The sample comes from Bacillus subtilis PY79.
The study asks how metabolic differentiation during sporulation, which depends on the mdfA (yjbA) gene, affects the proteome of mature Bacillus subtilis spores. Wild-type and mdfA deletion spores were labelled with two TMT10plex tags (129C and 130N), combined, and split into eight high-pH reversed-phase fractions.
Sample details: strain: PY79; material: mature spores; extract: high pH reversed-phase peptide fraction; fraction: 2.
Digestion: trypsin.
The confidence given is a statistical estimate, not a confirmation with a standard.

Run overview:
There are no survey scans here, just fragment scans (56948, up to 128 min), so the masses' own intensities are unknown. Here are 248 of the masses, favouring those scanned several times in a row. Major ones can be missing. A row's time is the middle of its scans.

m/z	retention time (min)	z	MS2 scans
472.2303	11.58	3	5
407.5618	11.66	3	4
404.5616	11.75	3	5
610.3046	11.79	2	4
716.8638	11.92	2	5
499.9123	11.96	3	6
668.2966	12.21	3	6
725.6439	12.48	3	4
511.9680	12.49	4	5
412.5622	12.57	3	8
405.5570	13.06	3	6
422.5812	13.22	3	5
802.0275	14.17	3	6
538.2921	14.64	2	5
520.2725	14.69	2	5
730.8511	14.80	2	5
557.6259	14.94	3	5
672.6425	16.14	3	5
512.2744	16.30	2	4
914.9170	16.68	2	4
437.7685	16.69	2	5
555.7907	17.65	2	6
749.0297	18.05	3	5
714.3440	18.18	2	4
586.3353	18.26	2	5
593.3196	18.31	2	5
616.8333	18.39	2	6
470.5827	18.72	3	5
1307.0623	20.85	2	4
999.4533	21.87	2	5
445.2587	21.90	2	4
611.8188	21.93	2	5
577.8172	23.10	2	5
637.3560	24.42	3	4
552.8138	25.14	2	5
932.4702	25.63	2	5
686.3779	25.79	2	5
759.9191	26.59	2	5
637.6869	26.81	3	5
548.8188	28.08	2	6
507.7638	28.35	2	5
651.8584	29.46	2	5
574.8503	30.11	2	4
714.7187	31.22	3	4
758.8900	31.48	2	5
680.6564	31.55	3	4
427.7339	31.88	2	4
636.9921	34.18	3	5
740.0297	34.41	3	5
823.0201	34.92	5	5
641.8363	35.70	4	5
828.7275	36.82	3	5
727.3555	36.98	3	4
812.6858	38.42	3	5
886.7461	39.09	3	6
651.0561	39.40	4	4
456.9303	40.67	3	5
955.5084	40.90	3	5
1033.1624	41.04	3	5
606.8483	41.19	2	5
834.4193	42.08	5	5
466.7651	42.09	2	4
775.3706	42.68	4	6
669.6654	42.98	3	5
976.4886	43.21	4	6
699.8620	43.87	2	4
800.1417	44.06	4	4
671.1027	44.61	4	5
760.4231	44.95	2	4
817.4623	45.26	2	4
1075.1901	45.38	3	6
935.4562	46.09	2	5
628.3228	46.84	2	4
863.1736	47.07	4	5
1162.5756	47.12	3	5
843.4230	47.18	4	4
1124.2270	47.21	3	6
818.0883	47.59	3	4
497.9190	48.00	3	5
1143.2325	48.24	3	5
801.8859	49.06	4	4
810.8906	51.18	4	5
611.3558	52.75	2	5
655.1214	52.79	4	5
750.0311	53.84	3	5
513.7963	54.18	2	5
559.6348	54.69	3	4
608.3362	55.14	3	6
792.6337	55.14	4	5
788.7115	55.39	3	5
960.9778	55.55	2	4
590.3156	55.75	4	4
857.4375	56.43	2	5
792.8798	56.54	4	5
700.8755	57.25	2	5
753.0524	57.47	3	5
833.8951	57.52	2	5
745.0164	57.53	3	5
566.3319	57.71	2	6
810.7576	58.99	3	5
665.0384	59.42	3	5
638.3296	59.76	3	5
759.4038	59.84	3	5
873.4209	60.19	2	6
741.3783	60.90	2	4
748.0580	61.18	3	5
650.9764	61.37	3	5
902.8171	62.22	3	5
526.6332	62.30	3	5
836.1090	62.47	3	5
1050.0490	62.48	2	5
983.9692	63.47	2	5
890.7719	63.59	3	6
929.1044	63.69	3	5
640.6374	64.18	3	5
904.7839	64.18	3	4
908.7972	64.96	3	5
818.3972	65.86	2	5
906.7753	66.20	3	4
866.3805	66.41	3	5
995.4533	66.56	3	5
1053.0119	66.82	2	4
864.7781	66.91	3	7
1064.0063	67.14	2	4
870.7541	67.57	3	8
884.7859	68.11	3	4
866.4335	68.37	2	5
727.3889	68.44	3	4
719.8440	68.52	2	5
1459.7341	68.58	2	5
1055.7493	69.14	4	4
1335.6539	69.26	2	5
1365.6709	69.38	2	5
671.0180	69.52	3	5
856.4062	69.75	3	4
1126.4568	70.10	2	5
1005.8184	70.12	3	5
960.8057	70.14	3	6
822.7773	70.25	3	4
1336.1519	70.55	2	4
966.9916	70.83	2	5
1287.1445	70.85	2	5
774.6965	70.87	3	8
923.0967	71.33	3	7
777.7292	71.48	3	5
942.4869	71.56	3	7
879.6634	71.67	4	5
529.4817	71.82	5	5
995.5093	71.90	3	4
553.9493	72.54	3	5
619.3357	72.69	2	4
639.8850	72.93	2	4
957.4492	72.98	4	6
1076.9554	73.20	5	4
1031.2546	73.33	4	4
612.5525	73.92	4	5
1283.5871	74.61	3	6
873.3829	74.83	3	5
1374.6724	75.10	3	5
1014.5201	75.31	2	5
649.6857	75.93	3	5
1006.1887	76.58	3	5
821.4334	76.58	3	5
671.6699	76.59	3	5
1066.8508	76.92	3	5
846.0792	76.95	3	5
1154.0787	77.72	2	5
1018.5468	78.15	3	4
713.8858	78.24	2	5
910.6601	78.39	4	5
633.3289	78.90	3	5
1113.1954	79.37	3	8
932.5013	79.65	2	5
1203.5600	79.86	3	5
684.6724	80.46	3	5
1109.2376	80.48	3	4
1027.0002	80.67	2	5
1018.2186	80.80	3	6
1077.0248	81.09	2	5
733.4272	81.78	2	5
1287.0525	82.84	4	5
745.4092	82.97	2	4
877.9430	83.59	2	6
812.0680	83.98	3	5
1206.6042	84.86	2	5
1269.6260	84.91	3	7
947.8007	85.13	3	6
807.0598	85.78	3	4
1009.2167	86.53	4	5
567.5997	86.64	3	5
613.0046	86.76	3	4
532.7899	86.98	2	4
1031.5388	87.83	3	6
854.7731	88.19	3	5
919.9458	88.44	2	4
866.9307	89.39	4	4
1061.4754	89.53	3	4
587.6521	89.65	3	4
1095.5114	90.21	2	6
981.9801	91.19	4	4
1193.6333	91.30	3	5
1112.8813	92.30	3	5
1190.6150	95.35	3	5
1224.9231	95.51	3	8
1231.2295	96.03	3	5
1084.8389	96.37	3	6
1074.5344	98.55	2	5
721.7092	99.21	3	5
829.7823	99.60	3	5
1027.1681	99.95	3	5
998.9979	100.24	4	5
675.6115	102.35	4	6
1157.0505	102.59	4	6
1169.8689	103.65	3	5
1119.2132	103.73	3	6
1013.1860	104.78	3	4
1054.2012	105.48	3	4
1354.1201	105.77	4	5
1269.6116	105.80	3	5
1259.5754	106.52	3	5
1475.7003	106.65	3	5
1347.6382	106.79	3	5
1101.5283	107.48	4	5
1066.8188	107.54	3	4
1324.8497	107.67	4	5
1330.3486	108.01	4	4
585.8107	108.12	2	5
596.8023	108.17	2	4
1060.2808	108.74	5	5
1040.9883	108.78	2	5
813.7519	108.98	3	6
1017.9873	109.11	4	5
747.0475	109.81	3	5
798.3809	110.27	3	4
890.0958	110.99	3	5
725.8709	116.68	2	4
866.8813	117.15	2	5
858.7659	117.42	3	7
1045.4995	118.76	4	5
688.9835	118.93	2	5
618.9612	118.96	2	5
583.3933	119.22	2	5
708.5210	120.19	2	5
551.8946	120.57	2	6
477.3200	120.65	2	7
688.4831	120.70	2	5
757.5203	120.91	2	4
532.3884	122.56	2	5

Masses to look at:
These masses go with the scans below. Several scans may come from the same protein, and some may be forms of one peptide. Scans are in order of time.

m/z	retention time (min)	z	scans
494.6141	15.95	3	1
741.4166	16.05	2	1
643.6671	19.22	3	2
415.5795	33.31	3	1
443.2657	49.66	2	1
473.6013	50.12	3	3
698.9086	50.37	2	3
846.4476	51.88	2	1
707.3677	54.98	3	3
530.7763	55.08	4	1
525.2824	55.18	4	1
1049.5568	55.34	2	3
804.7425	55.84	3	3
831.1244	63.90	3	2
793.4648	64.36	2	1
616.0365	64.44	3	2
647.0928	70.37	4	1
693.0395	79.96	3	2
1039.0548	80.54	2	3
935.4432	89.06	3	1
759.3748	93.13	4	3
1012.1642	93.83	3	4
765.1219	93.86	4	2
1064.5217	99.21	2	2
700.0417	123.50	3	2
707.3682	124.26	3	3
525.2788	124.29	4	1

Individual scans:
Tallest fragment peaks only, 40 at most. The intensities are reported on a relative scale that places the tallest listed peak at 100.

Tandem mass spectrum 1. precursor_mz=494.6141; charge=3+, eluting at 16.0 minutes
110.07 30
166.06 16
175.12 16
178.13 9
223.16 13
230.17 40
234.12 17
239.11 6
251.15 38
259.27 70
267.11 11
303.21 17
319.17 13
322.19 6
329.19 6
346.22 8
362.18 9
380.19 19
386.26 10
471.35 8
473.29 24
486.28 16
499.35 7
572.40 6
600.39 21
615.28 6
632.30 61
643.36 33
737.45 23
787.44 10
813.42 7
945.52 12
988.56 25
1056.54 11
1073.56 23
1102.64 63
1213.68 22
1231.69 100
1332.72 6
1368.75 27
Peak assignments:
175.12 y(1)
319.17 y(3)
632.30 y(6)
1102.64 y(8)
1231.69 y(9)
1368.75 y(10)
251.15 b(2)
380.19 b(3)
615.28 y(6)-NH3
486.28 y(7)-H2O 2+
1213.68 y(9)-H2O
362.18 b(3)-H2O
223.16 a(2)
239.11 internal HE-CO
267.11 internal HE
471.35 internal LK(+229.16)
600.39 internal ELK(+229.16)
737.45 internal HELK(+229.16)
110.07 imm H
230.17 intact tag
First choice: LHELK(+229.16)PSEGSR, 99%
Protein: Large ribosomal subunit protein uL15 (rplO, P19946)

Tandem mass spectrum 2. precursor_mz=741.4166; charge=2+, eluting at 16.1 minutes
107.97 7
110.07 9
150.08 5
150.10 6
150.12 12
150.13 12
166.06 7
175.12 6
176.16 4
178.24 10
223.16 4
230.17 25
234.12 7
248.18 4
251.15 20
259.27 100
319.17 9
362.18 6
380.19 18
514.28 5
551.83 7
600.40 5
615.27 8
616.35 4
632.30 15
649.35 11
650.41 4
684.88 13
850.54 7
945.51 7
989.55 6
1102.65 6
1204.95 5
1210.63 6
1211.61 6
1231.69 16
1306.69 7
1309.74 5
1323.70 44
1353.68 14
The same neutral mass as scan 1, in a different charge state and at about the same time. The peaks in common include that scan's b(2), b(3), y(1), y(3), y(6), y(8) and y(9).
Peak assignments:
175.12 y(1)
319.17 y(3)
632.30 y(6)
989.55 y(7)
1102.65 y(8)
551.83 y(8) 2+
1231.69 y(9)
616.35 y(9) 2+
684.88 y(10) 2+
251.15 b(2)
380.19 b(3)
850.54 b(5)
615.27 y(6)-NH3
362.18 b(3)-H2O
223.16 a(2)
600.40 internal ELK(+229.16)
110.07 imm H
230.17 intact tag
First choice: LHELK(+229.16)PSEGSR, 99%
Protein: Large ribosomal subunit protein uL15 (rplO, P19946)

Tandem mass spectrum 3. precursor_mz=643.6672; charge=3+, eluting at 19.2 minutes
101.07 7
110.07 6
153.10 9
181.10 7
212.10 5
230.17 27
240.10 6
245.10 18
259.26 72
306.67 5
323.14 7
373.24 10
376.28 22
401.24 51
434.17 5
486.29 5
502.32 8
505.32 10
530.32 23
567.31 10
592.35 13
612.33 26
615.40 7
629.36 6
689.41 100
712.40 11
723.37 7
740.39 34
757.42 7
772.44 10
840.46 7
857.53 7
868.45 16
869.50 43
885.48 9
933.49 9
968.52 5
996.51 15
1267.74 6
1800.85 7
Peak assignments:
376.28 y(1)
505.32 y(2)
592.35 y(3)
689.41 y(4)
933.49 y(6)
401.24 b(2)
612.33 b(4)
740.39 b(5)
868.45 b(6)
996.51 b(7)
772.44 y(5)-CH4SO
869.50 y(6)-CH4SO
723.37 b(5)-NH3
373.24 a(2)
712.40 a(5)
840.46 a(6)
968.52 a(7)
212.10 internal NP
245.10 internal PM(+15.99)
101.07 imm Q
230.17 intact tag
First choice: (+229.16)-GNPNQQQPM(+15.99)PSEK(+229.16), 99%
Protein: Spore germination protein B3 (gerBC, P39571)

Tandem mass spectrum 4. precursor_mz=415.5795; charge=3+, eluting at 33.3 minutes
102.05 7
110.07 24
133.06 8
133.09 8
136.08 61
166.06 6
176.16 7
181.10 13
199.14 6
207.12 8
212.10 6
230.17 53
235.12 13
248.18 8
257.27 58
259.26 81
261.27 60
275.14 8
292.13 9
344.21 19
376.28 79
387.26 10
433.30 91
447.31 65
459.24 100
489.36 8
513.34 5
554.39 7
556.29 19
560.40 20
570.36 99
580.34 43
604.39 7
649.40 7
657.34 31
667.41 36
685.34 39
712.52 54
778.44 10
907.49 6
Peak assignments:
376.28 y(1)
447.31 y(2)
560.40 y(3)
344.21 b(1)
459.24 b(2)
556.29 b(3)
685.34 b(4)
657.34 a(4)
102.05 imm E
230.17 intact tag
First choice: (+229.16)-NDPELAK(+229.16), 99%
Protein: Phosphoglycerate kinase (pgk, P40924)

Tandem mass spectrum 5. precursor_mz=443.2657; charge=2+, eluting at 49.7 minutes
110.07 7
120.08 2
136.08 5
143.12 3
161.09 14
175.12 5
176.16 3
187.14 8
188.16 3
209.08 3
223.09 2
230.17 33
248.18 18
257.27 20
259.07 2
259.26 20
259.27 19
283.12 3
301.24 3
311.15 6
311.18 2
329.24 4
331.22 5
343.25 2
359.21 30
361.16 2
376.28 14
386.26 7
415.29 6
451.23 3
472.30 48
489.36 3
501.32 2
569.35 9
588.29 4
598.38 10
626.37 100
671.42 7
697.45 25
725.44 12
Peak assignments:
161.09 y(2)
359.21 b(1)
472.30 b(2)
569.35 b(3)
626.37 b(4)
725.44 b(5)
331.22 a(1)
598.38 a(4)
697.45 a(5)
230.17 intact tag
First choice: (+229.16)-ELPGVAA, 90%
Protein: Phosphoglycerate kinase (pgk, P40924)

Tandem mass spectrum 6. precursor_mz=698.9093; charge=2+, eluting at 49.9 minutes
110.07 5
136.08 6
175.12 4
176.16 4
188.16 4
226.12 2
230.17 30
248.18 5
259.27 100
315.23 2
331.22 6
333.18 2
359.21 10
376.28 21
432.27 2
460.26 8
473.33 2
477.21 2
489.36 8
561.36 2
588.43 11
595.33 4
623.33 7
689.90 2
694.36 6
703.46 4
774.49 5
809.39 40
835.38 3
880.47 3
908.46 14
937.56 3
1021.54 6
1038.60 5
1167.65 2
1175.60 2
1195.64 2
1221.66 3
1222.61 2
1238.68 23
Peak assignments:
376.28 y(1)
489.36 y(2)
588.43 y(3)
703.46 y(4)
774.49 y(5)
937.56 y(6)
1038.60 y(7)
359.21 b(1)
460.26 b(2)
623.33 b(3)
694.36 b(4)
809.39 b(5)
908.46 b(6)
1021.54 b(7)
331.22 a(1)
432.27 a(2)
595.33 a(3)
880.47 a(6)
689.90 prec-H2O 2+
136.08 imm Y
230.17 intact tag
First choice: (+229.16)-ETYADVIK(+229.16), 99%
Protein: Phosphoglycerate kinase (pgk, P40924)

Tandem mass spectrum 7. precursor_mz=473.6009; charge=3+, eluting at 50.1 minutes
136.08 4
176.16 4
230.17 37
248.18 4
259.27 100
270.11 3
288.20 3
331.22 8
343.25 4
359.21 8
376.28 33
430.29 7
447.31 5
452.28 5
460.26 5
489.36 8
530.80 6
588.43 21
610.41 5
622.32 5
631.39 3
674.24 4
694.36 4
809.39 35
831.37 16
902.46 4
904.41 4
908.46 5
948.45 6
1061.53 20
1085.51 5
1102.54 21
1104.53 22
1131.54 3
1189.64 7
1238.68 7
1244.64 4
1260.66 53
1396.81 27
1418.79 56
Relative to scan 6, the neutral mass is about 21.98 Da heavier. Recurring here: that scan's b(1), b(2), b(4), y(1), y(2) and y(3). Shifted by that mass: that scan's b(5) to 831.37.
Peak assignments:
376.28 y(1)
489.36 y(2)
588.43 y(3)
530.80 y(7) 2+
359.21 b(1)
460.26 b(2)
694.36 b(4)
831.37 b(5)
331.22 a(1)
1418.79 prec
136.08 imm Y
230.17 intact tag
First choice: (+229.16)-ETYADVIK(+229.16) and a sodium ion in place of a proton (+21.982 Da), position not fixed by the fragments, 90%
Protein: Phosphoglycerate kinase (pgk, P40924)

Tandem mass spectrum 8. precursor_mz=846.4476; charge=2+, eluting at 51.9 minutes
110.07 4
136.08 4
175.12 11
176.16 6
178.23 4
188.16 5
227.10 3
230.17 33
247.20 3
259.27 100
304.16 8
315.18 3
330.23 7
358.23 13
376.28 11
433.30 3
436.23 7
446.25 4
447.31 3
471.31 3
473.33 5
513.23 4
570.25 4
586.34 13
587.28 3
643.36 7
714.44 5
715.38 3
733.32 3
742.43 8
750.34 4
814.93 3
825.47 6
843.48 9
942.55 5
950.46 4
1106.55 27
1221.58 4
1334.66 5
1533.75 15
Peak assignments:
175.12 y(1)
304.16 y(2)
587.28 y(5)
750.34 y(6)
950.46 y(8)
1106.55 y(10)
1221.58 y(11)
1334.66 y(12)
358.23 b(1)
471.31 b(2)
586.34 b(3)
643.36 b(4)
742.43 b(5)
843.48 b(6)
942.55 b(7)
513.23 y(4)-NH3
570.25 y(5)-NH3
733.32 y(6)-NH3
825.47 b(6)-H2O
330.23 a(1)
714.44 a(5)
227.10 internal PE
136.08 imm Y
230.17 intact tag
First choice: (+229.16)-QLDGVTVYGPEER, 99%
Protein: Cysteine desulfurase SufS (sufS, O32164)

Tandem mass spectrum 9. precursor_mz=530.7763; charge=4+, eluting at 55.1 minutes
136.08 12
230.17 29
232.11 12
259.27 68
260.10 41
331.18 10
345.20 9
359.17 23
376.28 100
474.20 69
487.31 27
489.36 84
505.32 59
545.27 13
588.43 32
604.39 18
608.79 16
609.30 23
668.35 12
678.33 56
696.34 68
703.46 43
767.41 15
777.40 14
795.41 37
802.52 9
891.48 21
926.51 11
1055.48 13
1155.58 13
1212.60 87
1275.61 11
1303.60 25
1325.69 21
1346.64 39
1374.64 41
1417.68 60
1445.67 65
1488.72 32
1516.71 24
Peak assignments:
376.28 y(1)
505.32 y(2)
604.39 y(3)
1155.58 y(10)
1212.60 y(11)
1325.69 y(12)
345.20 b(1)
609.30 b(3)
696.34 b(4)
795.41 b(5)
1303.60 b(11)
1374.64 b(12)
1445.67 b(13)
1516.71 b(14)
487.31 y(2)-H2O
678.33 b(4)-H2O
777.40 b(5)-H2O
668.35 a(4)
767.41 a(5)
1275.61 a(11)
1346.64 a(12)
1417.68 a(13)
1488.72 a(14)
136.08 imm Y
230.17 intact tag
First choice: (+229.16)-DTYSVIGGGDSAAAVEK(+229.16) + a sodium ion in place of a proton (+21.982 Da) (site open), 90%
Protein: Phosphoglycerate kinase (pgk, P40924)

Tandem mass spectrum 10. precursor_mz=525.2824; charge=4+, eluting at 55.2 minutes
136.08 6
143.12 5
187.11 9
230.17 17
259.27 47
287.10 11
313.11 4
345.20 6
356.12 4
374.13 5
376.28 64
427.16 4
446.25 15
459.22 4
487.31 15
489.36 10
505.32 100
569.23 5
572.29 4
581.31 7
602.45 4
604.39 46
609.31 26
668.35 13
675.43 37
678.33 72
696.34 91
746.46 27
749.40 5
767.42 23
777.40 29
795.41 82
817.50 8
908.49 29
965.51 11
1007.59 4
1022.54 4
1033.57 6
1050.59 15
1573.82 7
Relative to scan 9, this peptide measures about 21.98 Da lighter. Recurring here: scan 9's b(1), b(3), b(4), b(5), y(1), y(2) and y(3).
Peak assignments:
376.28 y(1)
505.32 y(2)
604.39 y(3)
675.43 y(4)
746.46 y(5)
817.50 y(6)
345.20 b(1)
446.25 b(2)
609.31 b(3)
696.34 b(4)
795.41 b(5)
908.49 b(6)
965.51 b(7)
1022.54 b(8)
487.31 y(2)-H2O
678.33 b(4)-H2O
777.40 b(5)-H2O
581.31 a(3)
668.35 a(4)
767.42 a(5)
187.11 internal SV
287.10 internal GGGD
136.08 imm Y
230.17 intact tag
First choice: (+229.16)-DTYSVIGGGDSAAAVEK(+229.16), 99%
Protein: Phosphoglycerate kinase (pgk, P40924)

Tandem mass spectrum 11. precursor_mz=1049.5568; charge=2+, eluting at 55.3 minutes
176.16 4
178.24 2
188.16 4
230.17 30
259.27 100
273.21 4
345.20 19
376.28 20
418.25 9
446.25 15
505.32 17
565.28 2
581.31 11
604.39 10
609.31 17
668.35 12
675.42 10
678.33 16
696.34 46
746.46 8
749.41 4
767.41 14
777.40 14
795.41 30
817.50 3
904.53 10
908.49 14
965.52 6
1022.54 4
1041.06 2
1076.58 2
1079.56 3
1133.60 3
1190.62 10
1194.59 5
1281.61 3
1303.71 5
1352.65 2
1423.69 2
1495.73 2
The same neutral mass as scan 10, in a different charge state and at about the same time. Shared peaks include scan 10's b(7), b(8), y(1), y(2), y(3), y(4), y(5) and y(6).
Peak assignments:
376.28 y(1)
505.32 y(2)
604.39 y(3)
675.42 y(4)
746.46 y(5)
817.50 y(6)
904.53 y(7)
1076.58 y(9)
1133.60 y(10)
1190.62 y(11)
1303.71 y(12)
345.20 b(1)
446.25 b(2)
609.31 b(3)
696.34 b(4)
795.41 b(5)
908.49 b(6)
965.52 b(7)
1022.54 b(8)
1079.56 b(9)
1194.59 b(10)
1281.61 b(11)
1352.65 b(12)
1423.69 b(13)
678.33 b(4)-H2O
777.40 b(5)-H2O
418.25 a(2)
581.31 a(3)
668.35 a(4)
767.41 a(5)
230.17 intact tag
First choice: (+229.16)-DTYSVIGGGDSAAAVEK(+229.16), 99%
Protein: Phosphoglycerate kinase (pgk, P40924)

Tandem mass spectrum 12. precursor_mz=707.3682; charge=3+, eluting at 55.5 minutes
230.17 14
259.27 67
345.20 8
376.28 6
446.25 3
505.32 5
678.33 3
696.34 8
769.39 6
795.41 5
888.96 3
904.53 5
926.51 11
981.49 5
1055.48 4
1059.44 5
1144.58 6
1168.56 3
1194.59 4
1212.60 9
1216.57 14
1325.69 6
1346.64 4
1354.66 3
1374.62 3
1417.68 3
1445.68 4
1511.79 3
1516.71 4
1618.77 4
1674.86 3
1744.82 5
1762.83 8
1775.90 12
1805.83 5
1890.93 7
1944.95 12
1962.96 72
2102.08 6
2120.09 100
The same neutral mass as scan 9, at another charge and at about the same time. Recurring here: that scan's b(4), b(5), b(13), b(14), y(1), y(2), y(11) and y(12).
Peak assignments:
376.28 y(1)
505.32 y(2)
904.53 y(7)
1212.60 y(11)
1325.69 y(12)
1511.79 y(14)
1674.86 y(15)
1775.90 y(16)
345.20 b(1)
446.25 b(2)
696.34 b(4)
795.41 b(5)
1216.57 b(10)
1445.68 b(13)
1516.71 b(14)
1744.82 b(16)
1194.59 y(11)-H2O
678.33 b(4)-H2O
1417.68 a(13)
2120.09 prec
230.17 intact tag
First choice: (+229.16)-DTYSVIGGGDSAAAVEK(+229.16) with a sodium ion in place of a proton (+21.982 Da) (unlocalised), 90%
Protein: Phosphoglycerate kinase (pgk, P40924)

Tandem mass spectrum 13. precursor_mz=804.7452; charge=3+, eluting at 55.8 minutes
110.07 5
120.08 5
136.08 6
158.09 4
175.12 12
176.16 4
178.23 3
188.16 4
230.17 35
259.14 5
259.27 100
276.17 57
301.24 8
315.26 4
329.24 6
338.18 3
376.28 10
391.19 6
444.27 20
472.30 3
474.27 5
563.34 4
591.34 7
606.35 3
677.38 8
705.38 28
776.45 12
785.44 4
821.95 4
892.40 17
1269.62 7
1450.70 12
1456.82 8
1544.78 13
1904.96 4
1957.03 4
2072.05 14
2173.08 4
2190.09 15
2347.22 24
Peak assignments:
175.12 y(1)
276.17 y(2)
391.19 y(3)
892.40 y(8)
329.24 b(1)
444.27 b(2)
591.34 b(3)
705.38 b(4)
158.09 y(1)-NH3
259.14 y(2)-NH3
1544.78 y(12)-CH4SO
1904.96 y(15)-CH4SO
1456.82 b(9)-CH4SO
301.24 a(1)
563.34 a(3)
677.38 a(4)
120.08 imm F
230.17 intact tag
First choice: (+229.16)-VDFNVPM(+15.99)K(+229.16)DGEVTDDTR, 99%
Protein: Phosphoglycerate kinase (pgk, P40924)

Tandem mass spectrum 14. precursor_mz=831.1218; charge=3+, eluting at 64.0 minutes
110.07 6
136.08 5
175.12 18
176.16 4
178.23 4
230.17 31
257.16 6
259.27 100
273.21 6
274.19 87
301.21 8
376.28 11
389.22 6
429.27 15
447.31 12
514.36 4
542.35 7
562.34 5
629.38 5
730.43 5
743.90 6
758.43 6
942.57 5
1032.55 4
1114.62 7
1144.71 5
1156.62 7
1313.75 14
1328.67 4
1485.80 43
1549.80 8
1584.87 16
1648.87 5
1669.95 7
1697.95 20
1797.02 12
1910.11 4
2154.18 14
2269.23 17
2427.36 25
Peak assignments:
175.12 y(1)
274.19 y(2)
389.22 y(3)
942.57 y(8)
1114.62 y(10)
301.21 b(1)
429.27 b(2)
542.35 b(3)
629.38 b(4)
758.43 b(5)
1549.80 b(10)
1648.87 b(11)
257.16 y(2)-NH3
1313.75 b(8)-CH4SO
1485.80 b(10)-CH4SO
1584.87 b(11)-CH4SO
1697.95 b(12)-CH4SO
1797.02 b(13)-CH4SO
1910.11 b(14)-CH4SO
2154.18 b(16)-CH4SO
273.21 a(1)
514.36 a(3)
730.43 a(5)
230.17 intact tag
First choice: (+229.16)-AQISEM(+15.99)K(+229.16)DGDVLVLEN(+0.98)VR, 99%
Protein: Phosphoglycerate kinase (pgk, P40924)

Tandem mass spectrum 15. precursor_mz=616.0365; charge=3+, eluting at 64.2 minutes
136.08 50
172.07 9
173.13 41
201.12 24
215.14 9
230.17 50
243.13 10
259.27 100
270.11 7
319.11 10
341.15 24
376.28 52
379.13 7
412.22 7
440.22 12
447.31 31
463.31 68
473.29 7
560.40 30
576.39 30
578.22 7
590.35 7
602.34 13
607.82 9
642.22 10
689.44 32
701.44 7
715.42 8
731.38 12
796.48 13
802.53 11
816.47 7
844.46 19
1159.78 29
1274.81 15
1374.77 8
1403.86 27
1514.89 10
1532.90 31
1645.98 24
Peak assignments:
376.28 y(1)
447.31 y(2)
560.40 y(3)
689.44 y(4)
802.53 y(5)
1159.78 y(6)
1274.81 y(7)
1403.86 y(8)
1532.90 y(9)
1645.98 y(10)
201.12 b(2)
1514.89 y(9)-H2O
173.13 a(2)
215.14 internal LE-CO
243.13 internal LE
473.29 internal DK(+229.16)
602.34 internal EDK(+229.16)
715.42 internal EDK(+229.16)I
731.38 internal EEDK(+229.16)
230.17 intact tag
First choice: SLLEEDK(+229.16)IELAK(+229.16), 99%
Protein: Phosphoglycerate kinase (pgk, P40924)

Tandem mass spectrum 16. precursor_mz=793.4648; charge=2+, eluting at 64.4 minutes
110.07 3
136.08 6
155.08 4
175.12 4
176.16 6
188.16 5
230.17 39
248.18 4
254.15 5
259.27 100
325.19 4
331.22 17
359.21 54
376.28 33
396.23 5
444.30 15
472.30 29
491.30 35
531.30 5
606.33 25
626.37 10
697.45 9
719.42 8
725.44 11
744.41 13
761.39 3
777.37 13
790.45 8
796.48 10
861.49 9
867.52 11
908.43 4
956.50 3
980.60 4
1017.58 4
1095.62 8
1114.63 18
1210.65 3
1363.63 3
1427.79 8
Compared with scan 5, this peptide measures about 700.40 Da heavier. Recurring here: that scan's b(1), b(2), b(4) and b(5). Moved by the same mass: that scan's y(2) to 861.49 (y(6) here).
Peak assignments:
376.28 y(1)
491.30 y(2)
606.33 y(3)
719.42 y(4)
790.45 y(5)
861.49 y(6)
1017.58 y(8)
1114.63 y(9)
359.21 b(1)
472.30 b(2)
626.37 b(4)
725.44 b(5)
796.48 b(6)
867.52 b(7)
980.60 b(8)
1095.62 b(9)
1210.65 b(10)
331.22 a(1)
444.30 a(2)
697.45 a(5)
155.08 internal PG
254.15 internal PGV
325.19 internal PGVA
396.23 internal PGVAA
230.17 intact tag
First choice: (+229.16)-ELPGVAALN(+0.98)DK(+229.16), 99%
Protein: Phosphoglycerate kinase (pgk, P40924)

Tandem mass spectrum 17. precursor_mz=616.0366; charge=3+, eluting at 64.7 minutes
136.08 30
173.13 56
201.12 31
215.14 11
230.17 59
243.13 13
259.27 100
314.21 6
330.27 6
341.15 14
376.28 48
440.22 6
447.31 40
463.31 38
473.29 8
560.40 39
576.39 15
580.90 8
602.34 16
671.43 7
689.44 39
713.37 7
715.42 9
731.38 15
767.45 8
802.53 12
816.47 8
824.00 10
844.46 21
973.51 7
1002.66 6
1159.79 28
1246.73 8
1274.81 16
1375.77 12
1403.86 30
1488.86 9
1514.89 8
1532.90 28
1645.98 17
Same precursor as scan 15. The peaks in common include scan 15's y(3), y(4), y(5), y(6), y(7), y(8), y(9) and y(10).
Peak assignments:
376.28 y(1)
447.31 y(2)
560.40 y(3)
689.44 y(4)
802.53 y(5)
1159.79 y(6)
1274.81 y(7)
1403.86 y(8)
1532.90 y(9)
1645.98 y(10)
201.12 b(2)
314.21 b(3)
671.43 y(4)-H2O
1514.89 y(9)-H2O
173.13 a(2)
215.14 internal LE-CO
243.13 internal LE
473.29 internal DK(+229.16)
602.34 internal EDK(+229.16)
715.42 internal EDK(+229.16)I
731.38 internal EEDK(+229.16)
230.17 intact tag
First choice: SLLEEDK(+229.16)IELAK(+229.16), 99%
Protein: Phosphoglycerate kinase (pgk, P40924)

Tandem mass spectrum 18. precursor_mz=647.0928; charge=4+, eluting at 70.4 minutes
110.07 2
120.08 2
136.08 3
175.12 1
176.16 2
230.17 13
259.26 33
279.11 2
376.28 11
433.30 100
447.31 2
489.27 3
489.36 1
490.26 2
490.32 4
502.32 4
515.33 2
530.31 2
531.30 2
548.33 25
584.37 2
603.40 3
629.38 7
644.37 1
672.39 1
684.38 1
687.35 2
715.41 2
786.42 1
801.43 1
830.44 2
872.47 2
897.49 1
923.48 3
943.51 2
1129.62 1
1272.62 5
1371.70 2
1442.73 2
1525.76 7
Peak assignments:
175.12 y(1)
515.33 y(5)
644.37 y(6)
715.41 y(7)
830.44 y(8)
943.51 y(9)
687.35 b(4)
786.42 b(5)
923.48 b(6)
1272.62 b(9)
1371.70 b(10)
1442.73 b(11)
1525.76 b(12)-H2O
110.07 imm H
230.17 intact tag
First choice: (+229.16)-NLDDVHPHDVATVLDAEGIAVR, 90%
Protein: Cysteine desulfurase SufS (sufS, O32164)

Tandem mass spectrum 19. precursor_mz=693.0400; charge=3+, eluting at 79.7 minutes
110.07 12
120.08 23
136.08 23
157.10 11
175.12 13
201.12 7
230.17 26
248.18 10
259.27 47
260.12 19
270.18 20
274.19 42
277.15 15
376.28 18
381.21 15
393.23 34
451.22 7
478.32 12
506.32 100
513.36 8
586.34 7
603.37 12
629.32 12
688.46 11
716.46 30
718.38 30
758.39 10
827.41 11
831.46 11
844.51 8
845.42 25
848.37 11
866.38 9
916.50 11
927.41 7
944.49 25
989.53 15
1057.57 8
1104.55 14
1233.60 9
Peak assignments:
175.12 y(1)
274.19 y(2)
718.38 y(6)
831.46 y(7)
989.53 y(9)
1104.55 y(10)
1233.60 y(11)
393.23 b(1)
506.32 b(2)
603.37 b(3)
716.46 b(4)
844.51 b(5)
478.32 a(2)
688.46 a(4)
201.12 internal IS
136.08 imm Y
230.17 intact tag
First choice: (+229.16)-YIPLQEDGTISLEDVR, 99%
Protein: Cysteine desulfurase SufS (sufS, O32164)

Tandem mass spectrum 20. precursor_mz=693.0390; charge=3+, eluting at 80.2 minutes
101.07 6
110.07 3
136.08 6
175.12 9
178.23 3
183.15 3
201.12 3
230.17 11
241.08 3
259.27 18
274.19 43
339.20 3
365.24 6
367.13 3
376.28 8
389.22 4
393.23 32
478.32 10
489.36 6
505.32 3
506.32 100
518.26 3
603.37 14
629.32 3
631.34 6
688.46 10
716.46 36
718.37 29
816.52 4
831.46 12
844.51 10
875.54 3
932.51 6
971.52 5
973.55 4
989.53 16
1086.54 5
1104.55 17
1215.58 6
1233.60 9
The same precursor as scan 19. Recurring here: scan 19's b(5), y(1), y(2), y(6), y(7), y(9), y(10) and y(11).
Peak assignments:
175.12 y(1)
274.19 y(2)
389.22 y(3)
518.26 y(4)
631.34 y(5)
718.37 y(6)
831.46 y(7)
932.51 y(8)
989.53 y(9)
1104.55 y(10)
1233.60 y(11)
393.23 b(1)
506.32 b(2)
603.37 b(3)
716.46 b(4)
844.51 b(5)
973.55 b(6)
971.52 y(9)-H2O
1086.54 y(10)-H2O
1215.58 y(11)-H2O
365.24 a(1)
478.32 a(2)
688.46 a(4)
816.52 a(5)
201.12 internal IS
339.20 internal PLQ
101.07 imm Q
136.08 imm Y
230.17 intact tag
First choice: (+229.16)-YIPLQEDGTISLEDVR, 99%
Protein: Cysteine desulfurase SufS (sufS, O32164)

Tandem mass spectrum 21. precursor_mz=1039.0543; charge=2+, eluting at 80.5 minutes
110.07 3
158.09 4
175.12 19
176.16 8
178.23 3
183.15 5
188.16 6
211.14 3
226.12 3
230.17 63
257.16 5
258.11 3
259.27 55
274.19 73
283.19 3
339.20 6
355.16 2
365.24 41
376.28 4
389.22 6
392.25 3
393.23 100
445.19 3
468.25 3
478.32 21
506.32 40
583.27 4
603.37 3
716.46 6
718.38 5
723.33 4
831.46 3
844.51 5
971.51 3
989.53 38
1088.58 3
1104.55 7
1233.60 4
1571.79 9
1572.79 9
The same neutral mass as scan 20, in a different charge state and at about the same time. Recurring here: that scan's y(1), y(2), y(3), y(6), y(7), y(9), y(10) and y(11).
Peak assignments:
175.12 y(1)
274.19 y(2)
389.22 y(3)
718.38 y(6)
831.46 y(7)
989.53 y(9)
1104.55 y(10)
1233.60 y(11)
1571.79 y(14)
393.23 b(1)
506.32 b(2)
603.37 b(3)
716.46 b(4)
844.51 b(5)
1088.58 b(7)
158.09 y(1)-NH3
257.16 y(2)-NH3
971.51 y(9)-H2O
365.24 a(1)
478.32 a(2)
183.15 internal IP-CO
211.14 internal IP
258.11 internal QE
339.20 internal PLQ
445.19 internal SLED
468.25 internal PLQE
583.27 internal PLQED
230.17 intact tag
1572.79 y(14) isotope
First choice: (+229.16)-YIPLQEDGTISLEDVR, 99%
Protein: Cysteine desulfurase SufS (sufS, O32164)

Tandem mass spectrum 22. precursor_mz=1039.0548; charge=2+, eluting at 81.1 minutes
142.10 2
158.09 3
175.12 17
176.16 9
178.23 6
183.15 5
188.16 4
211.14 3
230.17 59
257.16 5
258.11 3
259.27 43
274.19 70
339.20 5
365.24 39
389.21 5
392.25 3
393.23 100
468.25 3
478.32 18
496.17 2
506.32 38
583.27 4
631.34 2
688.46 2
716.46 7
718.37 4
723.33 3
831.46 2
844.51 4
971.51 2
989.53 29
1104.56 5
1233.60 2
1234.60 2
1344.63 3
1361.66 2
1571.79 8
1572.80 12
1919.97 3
Same neutral mass as scan 20, at another charge. The peaks in common include that scan's y(2), y(3), y(5), y(6), y(7), y(9), y(10) and y(11).
Peak assignments:
175.12 y(1)
274.19 y(2)
389.21 y(3)
631.34 y(5)
718.37 y(6)
831.46 y(7)
989.53 y(9)
1104.56 y(10)
1233.60 y(11)
1361.66 y(12)
1571.79 y(14)
393.23 b(1)
506.32 b(2)
716.46 b(4)
844.51 b(5)
158.09 y(1)-NH3
257.16 y(2)-NH3
971.51 y(9)-H2O
1344.63 y(12)-NH3
365.24 a(1)
478.32 a(2)
688.46 a(4)
183.15 internal IP-CO
211.14 internal IP
258.11 internal QE
339.20 internal PLQ
468.25 internal PLQE
583.27 internal PLQED
230.17 intact tag
1234.60 y(11) isotope
1572.80 y(14) isotope
First choice: (+229.16)-YIPLQEDGTISLEDVR, 99%
Protein: Cysteine desulfurase SufS (sufS, O32164)

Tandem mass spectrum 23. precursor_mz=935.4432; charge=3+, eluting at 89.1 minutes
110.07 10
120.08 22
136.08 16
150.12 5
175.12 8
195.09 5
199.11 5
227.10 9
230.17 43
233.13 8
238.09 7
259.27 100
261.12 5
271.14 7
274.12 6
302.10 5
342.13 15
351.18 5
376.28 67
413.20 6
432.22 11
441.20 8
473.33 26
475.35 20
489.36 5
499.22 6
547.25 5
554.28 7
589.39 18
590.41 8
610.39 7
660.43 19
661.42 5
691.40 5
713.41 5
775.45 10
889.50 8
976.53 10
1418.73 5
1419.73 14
Peak assignments:
376.28 y(1)
475.35 y(2)
589.39 y(3)
660.43 y(4)
775.45 y(5)
889.50 y(6)
976.53 y(7)
271.14 b(3)
302.10 internal ADD
342.13 internal PED
441.20 internal PEDV
554.28 internal PEDVL
120.08 imm F
136.08 imm Y
230.17 intact tag
First choice: GVNFYM(+15.99)PEDVLVADDFSNDANVK(+229.16), 90%
Protein: Phosphoglycerate kinase (pgk, P40924)

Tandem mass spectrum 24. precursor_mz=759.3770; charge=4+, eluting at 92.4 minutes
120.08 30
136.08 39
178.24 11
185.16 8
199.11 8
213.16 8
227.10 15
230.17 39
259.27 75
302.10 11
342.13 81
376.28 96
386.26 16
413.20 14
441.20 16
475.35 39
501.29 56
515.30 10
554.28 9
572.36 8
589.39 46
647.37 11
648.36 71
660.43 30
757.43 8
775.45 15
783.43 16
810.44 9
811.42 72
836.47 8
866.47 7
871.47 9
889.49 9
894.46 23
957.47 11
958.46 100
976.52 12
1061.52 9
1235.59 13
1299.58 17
Compared with scan 23, this peptide measures about 230.17 Da heavier. The peaks in common include scan 23's y(1), y(2), y(3), y(4), y(5), y(6) and y(7).
Peak assignments:
376.28 y(1)
475.35 y(2)
589.39 y(3)
660.43 y(4)
775.45 y(5)
889.49 y(6)
976.52 y(7)
386.26 b(2)
501.29 b(3)
648.36 b(4)
811.42 b(5)
958.46 b(6)
1299.58 b(9)
572.36 y(3)-NH3
894.46 b(6)-CH4SO
1235.59 b(9)-CH4SO
783.43 a(5)
185.16 internal VL-CO
199.11 internal PE-CO
213.16 internal VL
227.10 internal PE
302.10 internal ADD
342.13 internal PED
441.20 internal PEDV
554.28 internal PEDVL
120.08 imm F
136.08 imm Y
230.17 intact tag
First choice: (+229.16)-GVN(+0.98)FYM(+15.99)PEDVLVADDFSNDANVK(+229.16), 99%
Protein: Phosphoglycerate kinase (pgk, P40924)

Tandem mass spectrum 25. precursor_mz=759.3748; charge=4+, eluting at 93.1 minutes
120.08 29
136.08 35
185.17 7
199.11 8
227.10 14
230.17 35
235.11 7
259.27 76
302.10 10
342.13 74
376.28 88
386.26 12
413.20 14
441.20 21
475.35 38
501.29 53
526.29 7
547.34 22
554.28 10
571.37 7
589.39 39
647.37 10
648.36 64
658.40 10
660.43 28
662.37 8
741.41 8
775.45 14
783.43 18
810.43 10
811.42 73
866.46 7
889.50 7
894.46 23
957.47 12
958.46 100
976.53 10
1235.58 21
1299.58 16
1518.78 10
Same precursor as scan 24. Shared peaks include scan 24's b(9), y(1), y(2), y(3), y(4), y(5), y(6) and y(7).
Peak assignments:
376.28 y(1)
475.35 y(2)
589.39 y(3)
660.43 y(4)
775.45 y(5)
889.50 y(6)
976.53 y(7)
386.26 b(2)
501.29 b(3)
648.36 b(4)
811.42 b(5)
958.46 b(6)
1299.58 b(9)
894.46 b(6)-CH4SO
1235.58 b(9)-CH4SO
783.43 a(5)
199.11 internal PE-CO
227.10 internal PE
235.11 internal FS
302.10 internal ADD
342.13 internal PED
441.20 internal PEDV
554.28 internal PEDVL
120.08 imm F
136.08 imm Y
230.17 intact tag
First choice: (+229.16)-GVN(+0.98)FYM(+15.99)PEDVLVADDFSNDANVK(+229.16), 99%
Protein: Phosphoglycerate kinase (pgk, P40924)

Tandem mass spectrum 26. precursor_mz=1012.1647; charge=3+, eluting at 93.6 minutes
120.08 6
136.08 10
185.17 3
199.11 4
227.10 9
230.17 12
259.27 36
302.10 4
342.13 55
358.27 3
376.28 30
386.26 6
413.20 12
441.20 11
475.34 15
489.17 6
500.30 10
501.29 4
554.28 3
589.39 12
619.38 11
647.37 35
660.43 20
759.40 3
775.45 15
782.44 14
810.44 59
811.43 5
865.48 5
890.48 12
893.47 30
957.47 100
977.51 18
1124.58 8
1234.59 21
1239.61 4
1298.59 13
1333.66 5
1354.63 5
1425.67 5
Same neutral mass as scan 25, in a different charge state and at about the same time. A modification may sit on another residue here, which would move the fragments between the two sites. The peaks in common include that scan's b(2), y(1), y(2), y(3), y(4) and y(5).
Peak assignments:
376.28 y(1)
475.34 y(2)
589.39 y(3)
660.43 y(4)
775.45 y(5)
890.48 y(6)
977.51 y(7)
1124.58 y(8)
1239.61 y(9)
1354.63 y(10)
1425.67 y(11)
386.26 b(2)
500.30 b(3)
647.37 b(4)
810.44 b(5)
957.47 b(6)
1298.59 b(9)
554.28 y(8)-NH3 2+
893.47 b(6)-CH4SO
1234.59 b(9)-CH4SO
1333.66 b(10)-CH4SO
358.27 a(2)
619.38 a(4)
782.44 a(5)
199.11 internal PE-CO
227.10 internal PE
302.10 internal ADD
342.13 internal PED
441.20 internal PEDV
489.17 internal M(+15.99)PED
120.08 imm F
136.08 imm Y
230.17 intact tag
First choice: (+229.16)-GVNFYM(+15.99)PEDVLVADDFSN(+0.98)DANVK(+229.16), 99%
Protein: Phosphoglycerate kinase (pgk, P40924)

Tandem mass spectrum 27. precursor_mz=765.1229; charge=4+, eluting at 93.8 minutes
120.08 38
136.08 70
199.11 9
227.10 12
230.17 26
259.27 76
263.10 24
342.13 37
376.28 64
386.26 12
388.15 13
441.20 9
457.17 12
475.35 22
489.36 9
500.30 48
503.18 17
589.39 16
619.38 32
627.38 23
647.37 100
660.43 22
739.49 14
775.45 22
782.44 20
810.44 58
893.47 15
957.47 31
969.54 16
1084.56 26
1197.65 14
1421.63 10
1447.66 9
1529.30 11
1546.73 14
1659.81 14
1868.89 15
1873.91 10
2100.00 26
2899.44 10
Relative to scan 23, this peptide measures about 253.15 Da heavier. Recurring here: that scan's y(1), y(2), y(3), y(4) and y(5).
Peak assignments:
376.28 y(1)
475.35 y(2)
589.39 y(3)
660.43 y(4)
775.45 y(5)
386.26 b(2)
500.30 b(3)
647.37 b(4)
810.44 b(5)
957.47 b(6)
1421.63 b(10)
893.47 b(6)-CH4SO
619.38 a(4)
782.44 a(5)
263.10 internal DF
120.08 imm F
136.08 imm Y
230.17 intact tag
First choice: (+229.16)-GVNFYM(+15.99)PEDVLVADDFSNDANVK(+229.16), carrying an aluminium ion in place of three protons (+23.958 Da) at an undetermined site, 90%
Protein: Phosphoglycerate kinase (pgk, P40924)

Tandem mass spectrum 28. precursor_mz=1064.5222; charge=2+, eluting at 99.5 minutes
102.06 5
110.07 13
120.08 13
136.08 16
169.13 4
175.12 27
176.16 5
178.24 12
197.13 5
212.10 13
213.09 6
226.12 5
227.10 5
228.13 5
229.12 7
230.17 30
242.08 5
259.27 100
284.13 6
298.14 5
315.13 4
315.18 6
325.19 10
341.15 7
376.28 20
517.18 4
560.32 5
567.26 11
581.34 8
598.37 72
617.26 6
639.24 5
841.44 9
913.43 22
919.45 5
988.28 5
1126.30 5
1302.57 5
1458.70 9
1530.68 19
Peak assignments: -
First choice: unidentified

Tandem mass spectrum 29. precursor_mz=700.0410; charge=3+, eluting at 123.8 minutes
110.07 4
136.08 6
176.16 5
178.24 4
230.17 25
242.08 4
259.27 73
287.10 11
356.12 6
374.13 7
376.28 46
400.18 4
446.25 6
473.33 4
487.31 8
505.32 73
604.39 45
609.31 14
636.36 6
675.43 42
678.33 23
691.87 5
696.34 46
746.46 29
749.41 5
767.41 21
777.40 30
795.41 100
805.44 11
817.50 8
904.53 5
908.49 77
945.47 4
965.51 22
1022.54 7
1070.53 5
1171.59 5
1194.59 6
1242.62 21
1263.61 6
The same neutral mass as scan 10, in a different charge state, but 69 min later. Recurring here: that scan's b(7), b(8), y(1), y(2), y(3), y(4), y(5) and y(6).
Peak assignments:
376.28 y(1)
505.32 y(2)
604.39 y(3)
675.43 y(4)
746.46 y(5)
817.50 y(6)
904.53 y(7)
446.25 b(2)
609.31 b(3)
696.34 b(4)
795.41 b(5)
908.49 b(6)
965.51 b(7)
1022.54 b(8)
1194.59 b(10)
487.31 y(2)-H2O
678.33 b(4)-H2O
777.40 b(5)-H2O
1263.61 b(11)-H2O
767.41 a(5)
287.10 internal GGGD
136.08 imm Y
230.17 intact tag
First choice: (+229.16)-DTYSVIGGGDSAAAVEK(+229.16), 99%
Protein: Phosphoglycerate kinase (pgk, P40924)

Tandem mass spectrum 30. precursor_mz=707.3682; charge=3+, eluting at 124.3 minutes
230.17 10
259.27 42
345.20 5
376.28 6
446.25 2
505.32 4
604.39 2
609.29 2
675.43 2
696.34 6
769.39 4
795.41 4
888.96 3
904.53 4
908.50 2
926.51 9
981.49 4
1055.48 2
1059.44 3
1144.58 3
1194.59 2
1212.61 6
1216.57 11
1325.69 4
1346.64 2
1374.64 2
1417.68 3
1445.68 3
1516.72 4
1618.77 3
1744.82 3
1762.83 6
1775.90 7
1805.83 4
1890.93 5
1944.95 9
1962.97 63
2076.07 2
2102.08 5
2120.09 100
Same precursor as scan 12, but 69 min later. Shared peaks include scan 12's b(14), b(16), y(1), y(2), y(7), y(11), y(12) and y(16).
Peak assignments:
376.28 y(1)
505.32 y(2)
604.39 y(3)
675.43 y(4)
904.53 y(7)
1212.61 y(11)
1325.69 y(12)
1775.90 y(16)
345.20 b(1)
446.25 b(2)
696.34 b(4)
795.41 b(5)
908.50 b(6)
1216.57 b(10)
1374.64 b(12)
1445.68 b(13)
1516.72 b(14)
1744.82 b(16)
1194.59 y(11)-H2O
1346.64 a(12)
1417.68 a(13)
2120.09 prec
230.17 intact tag
First choice: (+229.16)-DTYSVIGGGDSAAAVEK(+229.16) + a sodium ion in place of a proton (+21.982 Da) (site open), 90%
Protein: Phosphoglycerate kinase (pgk, P40924)

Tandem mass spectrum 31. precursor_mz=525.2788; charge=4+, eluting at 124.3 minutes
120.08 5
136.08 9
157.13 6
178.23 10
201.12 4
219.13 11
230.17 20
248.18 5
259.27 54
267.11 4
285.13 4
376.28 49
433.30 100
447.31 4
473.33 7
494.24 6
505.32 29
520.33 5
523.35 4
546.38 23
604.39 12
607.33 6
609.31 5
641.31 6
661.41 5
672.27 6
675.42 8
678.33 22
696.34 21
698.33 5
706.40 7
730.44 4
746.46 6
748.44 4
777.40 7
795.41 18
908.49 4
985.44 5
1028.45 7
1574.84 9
Same neutral mass as scan 11, in a different charge state, but 69 min later. The peaks in common include scan 11's b(4), b(5), b(6), y(1), y(2), y(3), y(4) and y(5).
Peak assignments:
376.28 y(1)
505.32 y(2)
604.39 y(3)
675.42 y(4)
746.46 y(5)
609.31 b(3)
696.34 b(4)
795.41 b(5)
908.49 b(6)
678.33 b(4)-H2O
777.40 b(5)-H2O
136.08 imm Y
230.17 intact tag
First choice: (+229.16)-DTYSVIGGGDSAAAVEK(+229.16), 90%
Protein: Phosphoglycerate kinase (pgk, P40924)

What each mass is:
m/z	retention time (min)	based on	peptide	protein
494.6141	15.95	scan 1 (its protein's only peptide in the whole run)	LHELK(+229.16)PSEGSR	rplO (rests on one peptide)
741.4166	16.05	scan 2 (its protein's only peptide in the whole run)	LHELK(+229.16)PSEGSR	rplO (rests on one peptide)
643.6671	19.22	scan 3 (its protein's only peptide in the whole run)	(+229.16)-GNPNQQQPM(+15.99)PSEK(+229.16)	gerBC (rests on one peptide)
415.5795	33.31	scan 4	(+229.16)-NDPELAK(+229.16)	pgk
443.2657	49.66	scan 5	(+229.16)-ELPGVAA	pgk
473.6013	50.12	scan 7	(+229.16)-ETYADVIK(+229.16) and a sodium ion in place of a proton (+21.982 Da), position not fixed by the fragments	pgk
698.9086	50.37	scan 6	(+229.16)-ETYADVIK(+229.16)	pgk
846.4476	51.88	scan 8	(+229.16)-QLDGVTVYGPEER	sufS
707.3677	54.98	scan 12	(+229.16)-DTYSVIGGGDSAAAVEK(+229.16) with a sodium ion in place of a proton (+21.982 Da); the site is not settled	pgk
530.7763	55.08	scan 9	(+229.16)-DTYSVIGGGDSAAAVEK(+229.16) with a sodium ion in place of a proton (+21.982 Da); the site is not settled	pgk
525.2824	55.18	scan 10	(+229.16)-DTYSVIGGGDSAAAVEK(+229.16)	pgk
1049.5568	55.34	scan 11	(+229.16)-DTYSVIGGGDSAAAVEK(+229.16)	pgk
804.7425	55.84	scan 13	(+229.16)-VDFNVPM(+15.99)K(+229.16)DGEVTDDTR	pgk
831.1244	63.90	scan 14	(+229.16)-AQISEM(+15.99)K(+229.16)DGDVLVLEN(+0.98)VR	pgk
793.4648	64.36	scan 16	(+229.16)-ELPGVAALN(+0.98)DK(+229.16)	pgk
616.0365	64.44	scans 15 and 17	SLLEEDK(+229.16)IELAK(+229.16)	pgk
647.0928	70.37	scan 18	(+229.16)-NLDDVHPHDVATVLDAEGIAVR	sufS
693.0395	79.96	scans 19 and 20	(+229.16)-YIPLQEDGTISLEDVR	sufS
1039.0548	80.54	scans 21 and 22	(+229.16)-YIPLQEDGTISLEDVR	sufS
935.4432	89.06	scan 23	GVNFYM(+15.99)PEDVLVADDFSNDANVK(+229.16)	pgk
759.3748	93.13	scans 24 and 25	(+229.16)-GVN(+0.98)FYM(+15.99)PEDVLVADDFSNDANVK(+229.16)	pgk
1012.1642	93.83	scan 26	(+229.16)-GVNFYM(+15.99)PEDVLVADDFSN(+0.98)DANVK(+229.16)	pgk
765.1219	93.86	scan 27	(+229.16)-GVNFYM(+15.99)PEDVLVADDFSNDANVK(+229.16) + an aluminium ion in place of three protons (+23.958 Da) (site open)	pgk
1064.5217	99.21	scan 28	unknown	-
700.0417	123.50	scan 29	(+229.16)-DTYSVIGGGDSAAAVEK(+229.16)	pgk
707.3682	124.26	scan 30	(+229.16)-DTYSVIGGGDSAAAVEK(+229.16) and a sodium ion in place of a proton (+21.982 Da), position not fixed by the fragments	pgk
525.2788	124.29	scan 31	(+229.16)-DTYSVIGGGDSAAAVEK(+229.16)	pgk

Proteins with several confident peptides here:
- Scans 4, 5, 6, 7, 9, 10, 11, 12, 13, 14, 15, 16, 17, 23, 24, 25, 26, 27, 29, 30 and 31: 9 peptides of Phosphoglycerate kinase (pgk, P40924). These scans cover residues 20-36, 101-118, 126-132, 236-247, 257-279, 301-308, 343-359 and 384-394 of its 394 residues.
- Scans 8, 18, 19, 20, 21 and 22: 3 peptides of Cysteine desulfurase SufS (sufS, O32164). These scans cover residues 141-156, 316-328 and 335-356 of its 406 residues.